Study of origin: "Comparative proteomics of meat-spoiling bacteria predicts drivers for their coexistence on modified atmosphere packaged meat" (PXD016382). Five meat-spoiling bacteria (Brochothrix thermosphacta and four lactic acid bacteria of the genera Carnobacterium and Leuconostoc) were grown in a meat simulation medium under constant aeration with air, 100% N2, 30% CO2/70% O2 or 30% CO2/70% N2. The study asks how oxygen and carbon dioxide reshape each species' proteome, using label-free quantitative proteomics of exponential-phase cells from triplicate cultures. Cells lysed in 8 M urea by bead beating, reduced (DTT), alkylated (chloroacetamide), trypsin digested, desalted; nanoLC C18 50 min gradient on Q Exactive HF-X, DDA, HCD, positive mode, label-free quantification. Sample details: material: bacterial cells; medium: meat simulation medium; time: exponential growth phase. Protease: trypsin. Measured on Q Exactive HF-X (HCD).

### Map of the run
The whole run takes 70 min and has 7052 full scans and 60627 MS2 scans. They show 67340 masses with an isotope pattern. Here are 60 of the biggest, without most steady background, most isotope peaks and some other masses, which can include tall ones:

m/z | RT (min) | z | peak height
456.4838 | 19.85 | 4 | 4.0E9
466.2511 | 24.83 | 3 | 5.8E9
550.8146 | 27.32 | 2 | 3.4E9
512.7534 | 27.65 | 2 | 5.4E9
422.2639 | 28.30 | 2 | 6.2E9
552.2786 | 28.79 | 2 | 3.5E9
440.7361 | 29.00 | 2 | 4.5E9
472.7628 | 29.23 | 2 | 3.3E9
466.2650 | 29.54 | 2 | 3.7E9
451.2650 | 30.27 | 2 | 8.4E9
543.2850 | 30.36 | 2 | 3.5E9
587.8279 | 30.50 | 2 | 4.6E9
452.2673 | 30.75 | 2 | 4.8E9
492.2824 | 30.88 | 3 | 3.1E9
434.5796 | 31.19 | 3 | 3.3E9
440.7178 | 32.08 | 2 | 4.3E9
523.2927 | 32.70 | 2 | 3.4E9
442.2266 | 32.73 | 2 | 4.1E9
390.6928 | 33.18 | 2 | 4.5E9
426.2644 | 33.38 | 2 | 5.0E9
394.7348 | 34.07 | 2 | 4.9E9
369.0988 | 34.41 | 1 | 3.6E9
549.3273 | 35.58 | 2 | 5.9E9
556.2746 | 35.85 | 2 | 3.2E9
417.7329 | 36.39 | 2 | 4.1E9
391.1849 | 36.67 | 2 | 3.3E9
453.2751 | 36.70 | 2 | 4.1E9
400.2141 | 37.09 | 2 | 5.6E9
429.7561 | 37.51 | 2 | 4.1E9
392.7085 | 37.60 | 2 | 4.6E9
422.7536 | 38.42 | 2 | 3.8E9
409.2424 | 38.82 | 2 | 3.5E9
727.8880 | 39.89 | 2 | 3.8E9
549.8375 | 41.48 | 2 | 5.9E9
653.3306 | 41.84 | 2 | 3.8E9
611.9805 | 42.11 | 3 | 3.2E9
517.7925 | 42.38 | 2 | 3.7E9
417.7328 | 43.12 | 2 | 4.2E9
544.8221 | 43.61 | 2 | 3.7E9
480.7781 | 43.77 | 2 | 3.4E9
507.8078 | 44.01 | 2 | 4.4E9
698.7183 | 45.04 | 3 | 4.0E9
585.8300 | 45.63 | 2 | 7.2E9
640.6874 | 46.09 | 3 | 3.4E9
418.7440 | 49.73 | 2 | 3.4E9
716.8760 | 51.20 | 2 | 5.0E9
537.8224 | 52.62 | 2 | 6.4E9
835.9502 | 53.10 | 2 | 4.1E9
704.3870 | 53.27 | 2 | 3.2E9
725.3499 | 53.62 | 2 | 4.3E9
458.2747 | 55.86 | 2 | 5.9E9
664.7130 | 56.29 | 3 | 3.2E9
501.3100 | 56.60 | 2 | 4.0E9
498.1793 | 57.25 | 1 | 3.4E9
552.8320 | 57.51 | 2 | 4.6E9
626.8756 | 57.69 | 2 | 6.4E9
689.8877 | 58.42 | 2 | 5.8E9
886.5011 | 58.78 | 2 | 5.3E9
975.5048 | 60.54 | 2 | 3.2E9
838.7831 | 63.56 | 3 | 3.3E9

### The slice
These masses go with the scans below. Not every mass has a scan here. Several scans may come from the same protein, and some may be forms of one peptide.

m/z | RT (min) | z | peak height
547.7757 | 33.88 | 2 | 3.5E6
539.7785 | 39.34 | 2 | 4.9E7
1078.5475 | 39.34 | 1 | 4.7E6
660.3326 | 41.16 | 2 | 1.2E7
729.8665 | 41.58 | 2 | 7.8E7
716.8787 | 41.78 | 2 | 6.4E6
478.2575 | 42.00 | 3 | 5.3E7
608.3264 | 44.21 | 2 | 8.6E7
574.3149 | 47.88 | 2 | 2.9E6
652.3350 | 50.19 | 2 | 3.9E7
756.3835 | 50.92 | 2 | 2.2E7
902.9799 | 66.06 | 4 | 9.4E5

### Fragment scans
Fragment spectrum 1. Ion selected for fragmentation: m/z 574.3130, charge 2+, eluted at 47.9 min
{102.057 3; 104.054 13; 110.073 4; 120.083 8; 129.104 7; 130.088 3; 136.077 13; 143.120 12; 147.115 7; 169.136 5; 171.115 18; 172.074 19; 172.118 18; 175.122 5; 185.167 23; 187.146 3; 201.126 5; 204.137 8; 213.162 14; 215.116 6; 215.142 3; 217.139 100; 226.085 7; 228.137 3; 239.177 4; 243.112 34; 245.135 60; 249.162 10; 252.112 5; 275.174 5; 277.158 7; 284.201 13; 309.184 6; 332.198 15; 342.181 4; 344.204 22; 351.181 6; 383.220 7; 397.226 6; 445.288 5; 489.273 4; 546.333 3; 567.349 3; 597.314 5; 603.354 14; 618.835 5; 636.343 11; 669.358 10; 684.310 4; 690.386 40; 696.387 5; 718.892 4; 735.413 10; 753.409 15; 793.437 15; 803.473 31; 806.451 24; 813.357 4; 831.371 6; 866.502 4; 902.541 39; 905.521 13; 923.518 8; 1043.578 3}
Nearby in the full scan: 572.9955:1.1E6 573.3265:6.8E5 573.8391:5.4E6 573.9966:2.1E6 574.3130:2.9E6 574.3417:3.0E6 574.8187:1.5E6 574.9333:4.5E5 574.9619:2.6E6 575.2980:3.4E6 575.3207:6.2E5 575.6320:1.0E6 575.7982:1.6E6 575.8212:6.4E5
ID: NGAVAVFNLDK (90%)
From: Histidine phosphatase family protein (KIJ07_04990, A0ABS7V3X1)
Marked peaks: 243.112 (b(3)) | 806.451 (y(7)) | 172.074 (b(2)) | 905.521 (y(8)) | 636.343 (y(5)) | 735.413 (y(6)) | 120.083 (immonium F) | 129.104 (y(1)-18) | 226.085 (b(3)-17) | 147.115 (y(1)) | 215.116 (a(3)) | 489.273 (y(4)) | 342.181 (b(4)) | 130.088 (y(1)-17)
Probable co-eluting peptide: MIVLSGTIGAGK, charge 2, m/z 573.84; its peaks: 204.137 (y(2)) | 245.135 (b(2)) | 275.174 (y(3)) | 332.198 (y(4)) | 344.204 (b(3)) | 546.333 (y(6)) | 603.354 (y(7)) | 690.386 (y(8)) | 803.473 (y(9)) | 902.541 (y(10))

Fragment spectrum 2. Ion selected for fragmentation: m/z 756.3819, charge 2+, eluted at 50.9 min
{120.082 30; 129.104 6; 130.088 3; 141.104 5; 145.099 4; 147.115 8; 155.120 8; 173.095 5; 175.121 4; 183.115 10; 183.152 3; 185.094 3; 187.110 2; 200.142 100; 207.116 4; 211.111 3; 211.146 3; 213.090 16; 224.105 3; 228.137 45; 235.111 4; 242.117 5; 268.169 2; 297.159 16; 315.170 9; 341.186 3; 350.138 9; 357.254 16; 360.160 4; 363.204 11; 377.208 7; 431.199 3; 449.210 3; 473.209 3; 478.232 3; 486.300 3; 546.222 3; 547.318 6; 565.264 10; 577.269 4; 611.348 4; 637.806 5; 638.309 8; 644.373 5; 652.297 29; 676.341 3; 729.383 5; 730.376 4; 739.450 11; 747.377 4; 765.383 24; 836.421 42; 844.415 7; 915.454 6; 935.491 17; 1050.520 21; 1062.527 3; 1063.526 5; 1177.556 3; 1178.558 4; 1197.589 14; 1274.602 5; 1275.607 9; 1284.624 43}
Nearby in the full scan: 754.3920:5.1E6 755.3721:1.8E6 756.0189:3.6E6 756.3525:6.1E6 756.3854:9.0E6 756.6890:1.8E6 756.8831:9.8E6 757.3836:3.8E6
ID: NISFDVALSSDTSR (99%)
From: Histidine phosphatase family protein (KIJ07_04990, A0ABS7V3X1)
Marked peaks: 200.142 (a(2)) | 228.137 (b(2)) | 1284.624 (y(12)) | 836.421 (y(8)) | 120.082 (immonium F) | 652.297 (y(6)) | 765.383 (y(7)) | 1050.520 (y(10)) | 935.491 (y(9)) | 297.159 (b(3)-18) | 1197.589 (y(11)) | 363.204 (y(3)) | 565.264 (y(5)) | 350.138 (int. SFD) | 315.170 (b(3)) | 207.116 (int. SF-28) | 175.121 (y(1)) | 577.269 (b(5)) | 235.111 (int. SF) | 747.377 (b(7)) | 478.232 (y(4)) | 676.341 (b(6)) | 211.111 (b(2)-17) | 449.210 (int. SFDV)
Probable co-eluting peptide: ATSVGDEGGFAPDFADNEEPLK, charge 3, m/z 756.02; its peaks: 147.115 (y(1)) | 173.095 (b(2)) | 357.254 (y(3)) | 486.300 (y(4)) | 729.383 (y(6)) | 844.415 (y(7)) | 915.454 (y(8)) | 1062.527 (y(9)) | 1177.556 (y(10)) | 1274.602 (y(11))

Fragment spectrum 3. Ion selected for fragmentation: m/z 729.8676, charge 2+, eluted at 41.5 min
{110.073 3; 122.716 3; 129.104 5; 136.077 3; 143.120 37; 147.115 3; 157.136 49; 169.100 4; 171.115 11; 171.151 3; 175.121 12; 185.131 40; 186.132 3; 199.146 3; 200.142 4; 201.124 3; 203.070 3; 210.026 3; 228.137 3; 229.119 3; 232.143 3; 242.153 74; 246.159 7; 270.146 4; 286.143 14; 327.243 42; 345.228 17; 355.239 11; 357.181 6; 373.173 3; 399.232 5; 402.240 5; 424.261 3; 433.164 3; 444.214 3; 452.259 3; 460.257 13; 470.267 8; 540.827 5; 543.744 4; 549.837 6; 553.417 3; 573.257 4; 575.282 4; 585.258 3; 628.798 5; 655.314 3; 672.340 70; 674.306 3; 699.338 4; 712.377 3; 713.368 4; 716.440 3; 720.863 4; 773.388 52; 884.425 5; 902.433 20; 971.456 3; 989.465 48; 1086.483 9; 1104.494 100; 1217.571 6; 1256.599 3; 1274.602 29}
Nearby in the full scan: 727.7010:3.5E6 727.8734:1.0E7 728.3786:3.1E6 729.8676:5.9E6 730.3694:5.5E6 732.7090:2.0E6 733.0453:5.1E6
ID: ALGIDSETPDDVAR (99%)
From: Histidine phosphatase family protein (KIJ07_04990, A0ABS7V3X1)
Marked peaks: 1104.494 (y(10)) | 242.153 (b(3)) | 672.340 (y(6)) | 773.388 (y(7)) | 157.136 (a(2)) | 989.465 (y(9)) | 327.243 (a(4)) | 185.131 (b(2)) | 143.120 (int. LG-28) | 1274.602 (y(12)) | 902.433 (y(8)) | 345.228 (y(3)) | 286.143 (int. GID) | 460.257 (y(4)) | 175.121 (y(1)) | 171.115 (int. LG) | 355.239 (b(4)) | 1086.483 (y(10)-18) | 470.267 (b(5)) | 246.159 (y(2)) | 1217.571 (y(11)) | 628.798 (y(12)-18^2) | 884.425 (y(8)-18) | 399.232 (int. LGID) | 720.863 (precursor-18^2) | 543.744 (y(10)-18^2) | 575.282 (y(5)) | 971.456 (y(9)-18) | 433.164 (int. DSET) | 229.119 (int. ID) | 203.070 (int. DS) | 655.314 (y(6)-17) | 1256.599 (y(12)-18) | 452.259 (b(5)-18)

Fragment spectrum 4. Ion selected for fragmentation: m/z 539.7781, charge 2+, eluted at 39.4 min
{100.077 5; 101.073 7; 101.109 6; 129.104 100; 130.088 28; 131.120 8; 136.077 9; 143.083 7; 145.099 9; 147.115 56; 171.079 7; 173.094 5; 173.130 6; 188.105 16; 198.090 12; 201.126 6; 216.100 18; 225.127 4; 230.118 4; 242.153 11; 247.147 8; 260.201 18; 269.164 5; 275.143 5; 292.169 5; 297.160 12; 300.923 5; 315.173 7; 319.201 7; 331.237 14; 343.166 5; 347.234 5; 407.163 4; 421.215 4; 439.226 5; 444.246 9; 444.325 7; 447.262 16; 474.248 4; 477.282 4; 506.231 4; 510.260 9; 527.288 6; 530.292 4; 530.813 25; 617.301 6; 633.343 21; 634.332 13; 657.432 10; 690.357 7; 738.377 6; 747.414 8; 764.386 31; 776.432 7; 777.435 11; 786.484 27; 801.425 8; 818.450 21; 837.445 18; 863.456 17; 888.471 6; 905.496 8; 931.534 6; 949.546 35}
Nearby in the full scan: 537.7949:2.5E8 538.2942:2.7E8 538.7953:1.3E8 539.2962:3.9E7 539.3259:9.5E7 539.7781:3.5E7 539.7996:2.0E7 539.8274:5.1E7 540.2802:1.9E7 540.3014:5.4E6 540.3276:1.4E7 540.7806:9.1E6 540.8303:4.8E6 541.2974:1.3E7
ID: NTVMWGATAK (99%)
From: Histidine phosphatase family protein (KIJ07_04990, A0ABS7V3X1)
Marked peaks: 129.104 (y(1)-18) | 147.115 (y(1)) | 764.386 (y(7)) | 130.088 (y(1)-17) | 633.343 (y(6)) | 216.100 (b(2)) | 863.456 (y(8)) | 447.262 (y(5)) | 188.105 (a(2)) | 297.160 (b(3)-18) | 198.090 (b(2)-18) | 319.201 (y(3)) | 315.173 (b(3)) | 201.126 (y(2)-17) | 101.109 (immonium K) | 230.118 (int. GAT)
Probable co-eluting peptide: KYENVLAIK, charge 2, m/z 539.33; its peaks: 260.201 (y(2)) | 292.169 (b(2)) | 331.237 (y(3)) | 421.215 (b(3)) | 444.325 (y(4)) | 634.332 (b(5)) | 747.414 (b(6)) | 786.484 (y(7)) | 818.450 (b(7)) | 931.534 (b(8)) | 949.546 (y(8))

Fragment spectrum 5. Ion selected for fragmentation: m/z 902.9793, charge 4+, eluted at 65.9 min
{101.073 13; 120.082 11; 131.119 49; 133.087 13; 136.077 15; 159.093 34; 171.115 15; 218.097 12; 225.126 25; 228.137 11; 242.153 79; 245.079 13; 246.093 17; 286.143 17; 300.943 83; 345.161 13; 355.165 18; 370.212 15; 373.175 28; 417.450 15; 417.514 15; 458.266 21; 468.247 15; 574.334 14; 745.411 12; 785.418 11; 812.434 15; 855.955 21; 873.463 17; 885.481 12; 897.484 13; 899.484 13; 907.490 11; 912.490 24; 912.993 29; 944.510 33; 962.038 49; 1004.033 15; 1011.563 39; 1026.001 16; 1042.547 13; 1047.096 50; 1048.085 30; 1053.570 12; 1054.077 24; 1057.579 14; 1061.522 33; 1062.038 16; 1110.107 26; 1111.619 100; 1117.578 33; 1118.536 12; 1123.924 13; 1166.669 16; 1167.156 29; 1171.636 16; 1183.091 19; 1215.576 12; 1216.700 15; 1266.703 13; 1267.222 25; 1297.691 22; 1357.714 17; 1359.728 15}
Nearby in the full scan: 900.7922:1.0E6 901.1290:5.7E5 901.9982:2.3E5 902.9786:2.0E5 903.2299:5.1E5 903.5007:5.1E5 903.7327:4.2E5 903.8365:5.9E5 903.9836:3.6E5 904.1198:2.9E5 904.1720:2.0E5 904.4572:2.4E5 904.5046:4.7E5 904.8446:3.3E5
ID: LQQDYDENATVLLVTHGQLIWNLAQQYGHLK (90%)
From: Histidine phosphatase family protein (KIJ07_04990, A0ABS7V3X1)
Marked peaks: 242.153 (b(2)) | 159.093 (immonium W) | 1061.522 (b(19)-17^2) | 944.510 (y(8)) | 1117.578 (b(20)-18^2) | 1110.107 (y(19)^2) | 225.126 (b(2)-17) | 1054.077 (y(18)^2+i) | 1357.714 (y(11)) | 873.463 (y(7)) | 1171.636 (y(10)) | 1166.669 (y(20)^2) | 1004.033 (y(17)^2) | 370.212 (b(3)) | 136.077 (immonium Y) | 1359.728 (b(24)-18^2) | 1057.579 (y(9)) | 133.087 (y(3)^3) | 1266.703 (y(22)^2) | 101.073 (immonium Q) | 1053.570 (y(18)^2) | 745.411 (y(6))

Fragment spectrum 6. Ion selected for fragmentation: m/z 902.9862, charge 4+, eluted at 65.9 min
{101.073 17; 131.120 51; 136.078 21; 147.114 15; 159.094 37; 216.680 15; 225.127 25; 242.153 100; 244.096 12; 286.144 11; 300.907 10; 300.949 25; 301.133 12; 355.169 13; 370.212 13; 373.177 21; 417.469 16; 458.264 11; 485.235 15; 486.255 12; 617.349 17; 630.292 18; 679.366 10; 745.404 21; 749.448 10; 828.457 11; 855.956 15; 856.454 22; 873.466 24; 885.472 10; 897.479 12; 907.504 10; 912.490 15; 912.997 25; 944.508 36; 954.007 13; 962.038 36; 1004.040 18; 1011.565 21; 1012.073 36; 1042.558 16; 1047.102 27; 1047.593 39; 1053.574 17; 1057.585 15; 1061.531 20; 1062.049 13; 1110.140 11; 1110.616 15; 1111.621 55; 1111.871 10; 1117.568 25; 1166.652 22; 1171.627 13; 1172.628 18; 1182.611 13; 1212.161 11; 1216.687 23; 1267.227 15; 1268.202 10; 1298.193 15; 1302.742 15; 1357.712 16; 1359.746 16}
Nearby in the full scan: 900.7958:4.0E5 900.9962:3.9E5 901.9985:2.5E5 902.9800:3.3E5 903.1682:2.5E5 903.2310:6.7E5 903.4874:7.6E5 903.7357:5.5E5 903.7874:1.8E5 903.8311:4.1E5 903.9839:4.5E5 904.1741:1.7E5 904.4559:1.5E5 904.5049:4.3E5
Same precursor as scan 5 and at about the same time. Shared peaks include that scan's y(7), y(8), y(9), y(10), y(11), y(17)^2, y(18)^2 and y(20)^2.
ID: LQQDYDENATVLLVTHGQLIWNLAQQYGHLK (90%)
From: Histidine phosphatase family protein (KIJ07_04990, A0ABS7V3X1)
Marked peaks: 242.153 (b(2)) | 159.094 (immonium W) | 944.508 (y(8)) | 225.127 (b(2)-17) | 1117.568 (b(20)-18^2) | 873.466 (y(7)) | 1166.652 (y(20)^2) | 856.454 (y(7)-17) | 745.404 (y(6)) | 136.078 (immonium Y) | 1061.531 (b(19)-17^2) | 1004.040 (y(17)^2) | 630.292 (b(5)-18) | 1172.628 (y(10)+i) | 1053.574 (y(18)^2) | 617.349 (y(5)) | 101.073 (immonium Q) | 1357.712 (y(11)) | 1057.585 (y(9)) | 147.114 (y(1)) | 485.235 (b(4)) | 1171.627 (y(10)) | 370.212 (b(3)) | 244.096 (int. QD) | 301.133 (int. WN) | 679.366 (y(11)^2)

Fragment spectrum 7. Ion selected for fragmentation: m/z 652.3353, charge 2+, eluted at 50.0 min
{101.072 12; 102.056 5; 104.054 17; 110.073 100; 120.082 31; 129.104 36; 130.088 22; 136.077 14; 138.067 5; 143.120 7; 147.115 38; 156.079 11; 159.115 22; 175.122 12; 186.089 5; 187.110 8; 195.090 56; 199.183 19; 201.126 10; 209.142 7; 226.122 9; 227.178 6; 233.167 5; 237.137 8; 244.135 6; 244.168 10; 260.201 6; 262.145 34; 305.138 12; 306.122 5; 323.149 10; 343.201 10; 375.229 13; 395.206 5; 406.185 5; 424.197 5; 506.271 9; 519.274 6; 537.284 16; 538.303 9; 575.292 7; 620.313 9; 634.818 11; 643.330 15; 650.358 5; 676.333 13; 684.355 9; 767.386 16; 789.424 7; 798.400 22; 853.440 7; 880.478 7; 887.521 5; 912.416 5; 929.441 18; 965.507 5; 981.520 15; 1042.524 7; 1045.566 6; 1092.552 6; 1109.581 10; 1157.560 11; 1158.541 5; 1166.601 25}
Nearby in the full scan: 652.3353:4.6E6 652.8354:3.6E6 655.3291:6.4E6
ID: HGQTIFNMLDK (99%)
From: Histidine phosphatase family protein (KIJ07_04990, A0ABS7V3X1)
Marked peaks: 110.073 (immonium H) | 195.090 (b(2)) | 147.115 (y(1)) | 129.104 (y(1)-18) | 262.145 (y(2)) | 120.082 (immonium F) | 1166.601 (y(10)) | 130.088 (y(1)-17) | 798.400 (b(7)) | 929.441 (b(8)) | 104.054 (immonium M) | 767.386 (y(6)) | 537.284 (b(5)) | 643.330 (precursor-18^2) | 981.520 (y(8)) | 375.229 (y(3)) | 101.072 (immonium Q) | 305.138 (b(3)-18) | 1157.560 (b(10)) | 343.201 (int. QTI) | 323.149 (b(3)) | 1109.581 (y(9)) | 506.271 (y(4)) | 684.355 (b(6)) | 620.313 (y(5)) | 880.478 (y(7)) | 1042.524 (b(9)) | 575.292 (y(10)-17^2) | 519.274 (b(5)-18) | 1092.552 (y(9)-17) | 244.135 (y(2)-18) | 912.416 (b(8)-17) | 406.185 (b(4)-18) | 424.197 (b(4)) | 186.089 (int. GQ) | 306.122 (b(3)-17)

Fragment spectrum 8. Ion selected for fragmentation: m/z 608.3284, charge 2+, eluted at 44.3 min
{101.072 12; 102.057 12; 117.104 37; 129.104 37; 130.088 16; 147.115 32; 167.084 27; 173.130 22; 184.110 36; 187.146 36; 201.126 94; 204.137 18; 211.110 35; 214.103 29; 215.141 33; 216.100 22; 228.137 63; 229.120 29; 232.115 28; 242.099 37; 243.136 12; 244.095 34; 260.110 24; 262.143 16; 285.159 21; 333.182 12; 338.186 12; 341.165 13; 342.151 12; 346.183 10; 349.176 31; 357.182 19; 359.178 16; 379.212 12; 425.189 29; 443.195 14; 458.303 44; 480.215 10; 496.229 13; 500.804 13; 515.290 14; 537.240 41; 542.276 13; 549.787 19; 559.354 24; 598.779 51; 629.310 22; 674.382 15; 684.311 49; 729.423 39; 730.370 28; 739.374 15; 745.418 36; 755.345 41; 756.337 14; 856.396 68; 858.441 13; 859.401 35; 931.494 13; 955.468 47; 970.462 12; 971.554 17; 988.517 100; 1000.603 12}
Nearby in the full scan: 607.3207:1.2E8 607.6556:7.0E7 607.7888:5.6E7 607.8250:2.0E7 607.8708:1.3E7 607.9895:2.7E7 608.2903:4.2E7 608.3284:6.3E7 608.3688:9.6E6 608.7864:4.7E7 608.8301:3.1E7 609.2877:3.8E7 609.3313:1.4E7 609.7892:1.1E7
ID: VQGWADTPLTK (99%)
From: Histidine phosphatase family protein (KIJ07_04990, A0ABS7V3X1)
Marked peaks: 988.517 (y(9)) | 228.137 (b(2)) | 458.303 (y(4)) | 129.104 (y(1)-18) | 745.418 (y(7)) | 211.110 (b(2)-17) | 147.115 (y(1)) | 559.354 (y(5)) | 285.159 (b(3)) | 549.787 (y(10)-18^2) | 130.088 (y(1)-17) | 674.382 (y(6)) | 931.494 (y(8)) | 542.276 (b(5)) | 101.072 (immonium Q)

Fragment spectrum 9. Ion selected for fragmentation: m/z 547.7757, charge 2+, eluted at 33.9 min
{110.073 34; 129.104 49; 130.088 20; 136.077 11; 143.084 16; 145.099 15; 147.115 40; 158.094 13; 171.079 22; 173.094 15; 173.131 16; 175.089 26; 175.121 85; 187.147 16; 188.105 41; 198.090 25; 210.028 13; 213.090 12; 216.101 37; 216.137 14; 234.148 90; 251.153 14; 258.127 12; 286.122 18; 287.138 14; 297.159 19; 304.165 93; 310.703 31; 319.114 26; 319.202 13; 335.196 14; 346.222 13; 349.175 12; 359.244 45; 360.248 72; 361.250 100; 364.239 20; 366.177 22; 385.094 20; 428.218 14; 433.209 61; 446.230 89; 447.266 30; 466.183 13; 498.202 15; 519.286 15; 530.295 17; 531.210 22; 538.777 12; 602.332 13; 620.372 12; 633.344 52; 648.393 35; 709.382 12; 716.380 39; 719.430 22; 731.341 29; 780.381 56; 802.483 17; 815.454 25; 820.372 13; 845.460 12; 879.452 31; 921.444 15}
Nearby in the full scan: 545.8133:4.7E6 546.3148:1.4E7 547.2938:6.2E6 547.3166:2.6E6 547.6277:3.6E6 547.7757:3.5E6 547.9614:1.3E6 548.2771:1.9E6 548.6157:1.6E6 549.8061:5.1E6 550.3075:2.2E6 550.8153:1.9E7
Against scan 4, the neutral mass is about 16.00 Da heavier. Recurring here: scan 4's b(2), y(1), y(3), y(5) and y(6). Moved by the same mass: that scan's y(7) to 780.381, y(8) to 879.452.
ID: NTVM[+15.9949]WGATAK (99%)
From: Histidine phosphatase family protein (KIJ07_04990, A0ABS7V3X1)
Marked peaks: 780.381 (y(7)) | 633.344 (y(6)) | 129.104 (y(1)-18) | 188.105 (a(2)) | 147.115 (y(1)) | 716.380 (y(7)-64) | 216.101 (b(2)) | 879.452 (y(8)) | 447.266 (y(5)) | 815.454 (y(8)-64) | 198.090 (b(2)-18) | 130.088 (y(1)-17) | 297.159 (b(3)-18) | 319.202 (y(3))

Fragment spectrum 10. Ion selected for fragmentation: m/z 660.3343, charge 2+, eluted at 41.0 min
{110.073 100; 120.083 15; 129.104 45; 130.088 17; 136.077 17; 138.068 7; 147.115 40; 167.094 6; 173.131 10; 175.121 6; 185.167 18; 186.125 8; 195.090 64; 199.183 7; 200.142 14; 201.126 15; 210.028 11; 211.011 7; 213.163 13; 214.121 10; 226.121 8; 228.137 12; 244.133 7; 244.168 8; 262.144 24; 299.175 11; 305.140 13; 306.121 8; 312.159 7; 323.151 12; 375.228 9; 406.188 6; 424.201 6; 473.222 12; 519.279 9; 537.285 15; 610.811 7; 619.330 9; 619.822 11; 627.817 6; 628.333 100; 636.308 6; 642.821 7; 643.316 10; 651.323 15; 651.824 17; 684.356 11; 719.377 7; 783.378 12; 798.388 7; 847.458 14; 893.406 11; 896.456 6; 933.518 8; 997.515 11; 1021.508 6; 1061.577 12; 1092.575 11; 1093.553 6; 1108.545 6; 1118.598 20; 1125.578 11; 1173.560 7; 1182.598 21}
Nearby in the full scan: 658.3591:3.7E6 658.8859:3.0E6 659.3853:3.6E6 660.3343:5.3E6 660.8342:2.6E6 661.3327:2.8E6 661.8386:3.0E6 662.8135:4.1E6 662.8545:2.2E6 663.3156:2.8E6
Relative to scan 7, the neutral mass is about 16.00 Da heavier. Recurring here: that scan's b(2), b(3), b(4), b(5), b(6), y(1), y(2) and y(3). Moved by the same mass: that scan's b(10) to 1173.560, y(5) to 636.308, y(6) to 783.378, y(8) to 997.515, y(9) to 1125.578.
ID: HGQTIFNM[+15.9949]LDK (99%)
From: Histidine phosphatase family protein (KIJ07_04990, A0ABS7V3X1)
Marked peaks: 110.073 (immonium H) | 628.333 (precursor-64^2) | 195.090 (b(2)) | 129.104 (y(1)-18) | 147.115 (y(1)) | 262.144 (y(2)) | 1182.598 (y(10)) | 1118.598 (y(10)-64) | 130.088 (y(1)-17) | 651.824 (precursor-17^2) | 537.285 (b(5)) | 651.323 (precursor-18^2) | 120.083 (immonium F) | 305.140 (b(3)-18) | 1061.577 (y(9)-64) | 783.378 (y(6)) | 323.151 (b(3)) | 473.222 (b(8)^2) | 997.515 (y(8)) | 1125.578 (y(9)) | 684.356 (b(6)) | 519.279 (b(5)-18) | 375.228 (y(3)) | 933.518 (y(8)-64) | 306.121 (b(3)-17) | 719.377 (y(6)-64) | 244.133 (y(2)-18) | 1173.560 (b(10)) | 1108.545 (y(9)-17) | 636.308 (y(5)) | 167.094 (a(2)) | 406.188 (b(4)-18) | 424.201 (b(4))

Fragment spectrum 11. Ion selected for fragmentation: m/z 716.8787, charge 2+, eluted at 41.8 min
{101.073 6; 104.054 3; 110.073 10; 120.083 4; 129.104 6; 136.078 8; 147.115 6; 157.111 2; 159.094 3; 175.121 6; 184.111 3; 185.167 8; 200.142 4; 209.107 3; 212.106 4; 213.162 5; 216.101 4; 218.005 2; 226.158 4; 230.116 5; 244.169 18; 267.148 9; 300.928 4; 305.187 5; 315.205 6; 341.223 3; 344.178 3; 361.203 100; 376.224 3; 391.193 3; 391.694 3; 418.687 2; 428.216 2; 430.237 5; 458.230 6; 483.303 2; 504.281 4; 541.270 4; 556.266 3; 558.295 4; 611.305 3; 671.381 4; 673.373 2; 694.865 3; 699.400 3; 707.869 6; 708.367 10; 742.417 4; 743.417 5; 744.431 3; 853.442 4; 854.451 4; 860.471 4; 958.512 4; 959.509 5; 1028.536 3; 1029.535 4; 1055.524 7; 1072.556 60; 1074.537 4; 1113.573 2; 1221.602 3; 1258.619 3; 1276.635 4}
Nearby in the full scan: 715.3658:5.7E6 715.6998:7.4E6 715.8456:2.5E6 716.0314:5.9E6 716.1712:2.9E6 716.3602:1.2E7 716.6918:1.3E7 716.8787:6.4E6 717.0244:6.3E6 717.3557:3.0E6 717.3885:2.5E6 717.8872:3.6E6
ID: RPQLTYTPDWR (90%)
From: Histidine phosphatase family protein (KIJ07_04990, A0ABS7V3X1)
Marked peaks: 361.203 (y(2)) | 1072.556 (b(9)) | 708.367 (precursor-17^2) | 136.078 (immonium Y) | 1055.524 (b(9)-17) | 707.869 (precursor-18^2) | 101.073 (immonium Q) | 175.121 (y(1)) | 1276.635 (y(10)) | 860.471 (b(7)) | 344.178 (y(2)-17) | 159.094 (immonium W) | 157.111 (y(1)-18)

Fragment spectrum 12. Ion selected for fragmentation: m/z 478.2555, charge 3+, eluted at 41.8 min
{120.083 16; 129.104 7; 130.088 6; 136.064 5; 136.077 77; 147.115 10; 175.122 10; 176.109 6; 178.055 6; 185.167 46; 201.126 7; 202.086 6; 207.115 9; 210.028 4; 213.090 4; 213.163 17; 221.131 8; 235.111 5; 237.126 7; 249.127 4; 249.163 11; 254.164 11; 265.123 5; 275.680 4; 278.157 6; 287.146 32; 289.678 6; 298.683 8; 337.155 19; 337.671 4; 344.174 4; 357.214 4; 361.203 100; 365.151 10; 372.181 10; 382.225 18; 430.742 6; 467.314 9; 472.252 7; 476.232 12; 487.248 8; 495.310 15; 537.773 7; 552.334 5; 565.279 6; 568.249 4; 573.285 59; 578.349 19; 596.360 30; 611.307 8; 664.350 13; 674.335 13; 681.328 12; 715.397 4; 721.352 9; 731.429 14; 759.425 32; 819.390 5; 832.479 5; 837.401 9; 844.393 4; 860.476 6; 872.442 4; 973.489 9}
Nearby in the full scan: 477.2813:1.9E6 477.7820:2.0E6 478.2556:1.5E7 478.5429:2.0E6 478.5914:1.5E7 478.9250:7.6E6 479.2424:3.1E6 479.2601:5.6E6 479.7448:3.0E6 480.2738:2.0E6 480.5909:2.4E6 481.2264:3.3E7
The same neutral mass as scan 11, in a different charge state and at about the same time. The peaks in common include that scan's b(7), y(1) and y(2).
ID: RPQLTYTPDWR (99%)
From: Histidine phosphatase family protein (KIJ07_04990, A0ABS7V3X1)
Marked peaks: 361.203 (y(2)) | 136.077 (immonium Y) | 573.285 (y(4)) | 287.146 (y(4)^2) | 759.425 (b(6)) | 596.360 (b(5)) | 578.349 (b(5)-18) | 382.225 (b(3)) | 495.310 (b(4)) | 731.429 (a(6)) | 674.335 (y(5)) | 476.232 (y(3)) | 254.164 (b(2)) | 175.122 (y(1)) | 467.314 (a(4)) | 837.401 (y(6)) | 298.683 (b(5)^2) | 472.252 (precursor-18^3) | 237.126 (int. TY-28) | 860.476 (b(7)) | 430.742 (b(7)^2) | 289.678 (b(5)-18^2) | 832.479 (a(7)) | 265.123 (int. TY) | 819.390 (y(6)-18) | 344.174 (y(2)-17) | 213.090 (int. PD) | 337.671 (y(5)^2)

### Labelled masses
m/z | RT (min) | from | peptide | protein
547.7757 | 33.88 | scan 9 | NTVM[+15.9949]WGATAK | Histidine phosphatase family protein (A0ABS7V3X1)
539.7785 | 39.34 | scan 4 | NTVMWGATAK | Histidine phosphatase family protein (A0ABS7V3X1)
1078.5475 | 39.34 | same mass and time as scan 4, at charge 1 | NTVMWGATAK | Histidine phosphatase family protein (A0ABS7V3X1)
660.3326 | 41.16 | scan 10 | HGQTIFNM[+15.9949]LDK | Histidine phosphatase family protein (A0ABS7V3X1)
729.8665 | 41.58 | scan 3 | ALGIDSETPDDVAR | Histidine phosphatase family protein (A0ABS7V3X1)
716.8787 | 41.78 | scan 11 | RPQLTYTPDWR | Histidine phosphatase family protein (A0ABS7V3X1)
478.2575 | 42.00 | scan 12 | RPQLTYTPDWR | Histidine phosphatase family protein (A0ABS7V3X1)
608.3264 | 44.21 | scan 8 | VQGWADTPLTK | Histidine phosphatase family protein (A0ABS7V3X1)
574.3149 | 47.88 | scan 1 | NGAVAVFNLDK | Histidine phosphatase family protein (A0ABS7V3X1)
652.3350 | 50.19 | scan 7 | HGQTIFNMLDK | Histidine phosphatase family protein (A0ABS7V3X1)
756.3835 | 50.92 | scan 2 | NISFDVALSSDTSR | Histidine phosphatase family protein (A0ABS7V3X1)
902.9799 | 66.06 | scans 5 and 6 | LQQDYDENATVLLVTHGQLIWNLAQQYGHLK | Histidine phosphatase family protein (A0ABS7V3X1)

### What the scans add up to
- Scans 1, 2, 3, 4, 5, 6, 7, 8, 9, 10, 11 and 12: 8 peptides of Histidine phosphatase family protein (KIJ07_04990, A0ABS7V3X1). These scans cover residues 8-29, 44-57, 73-83, 95-118, 155-185 and 192-202 of its 218 residues.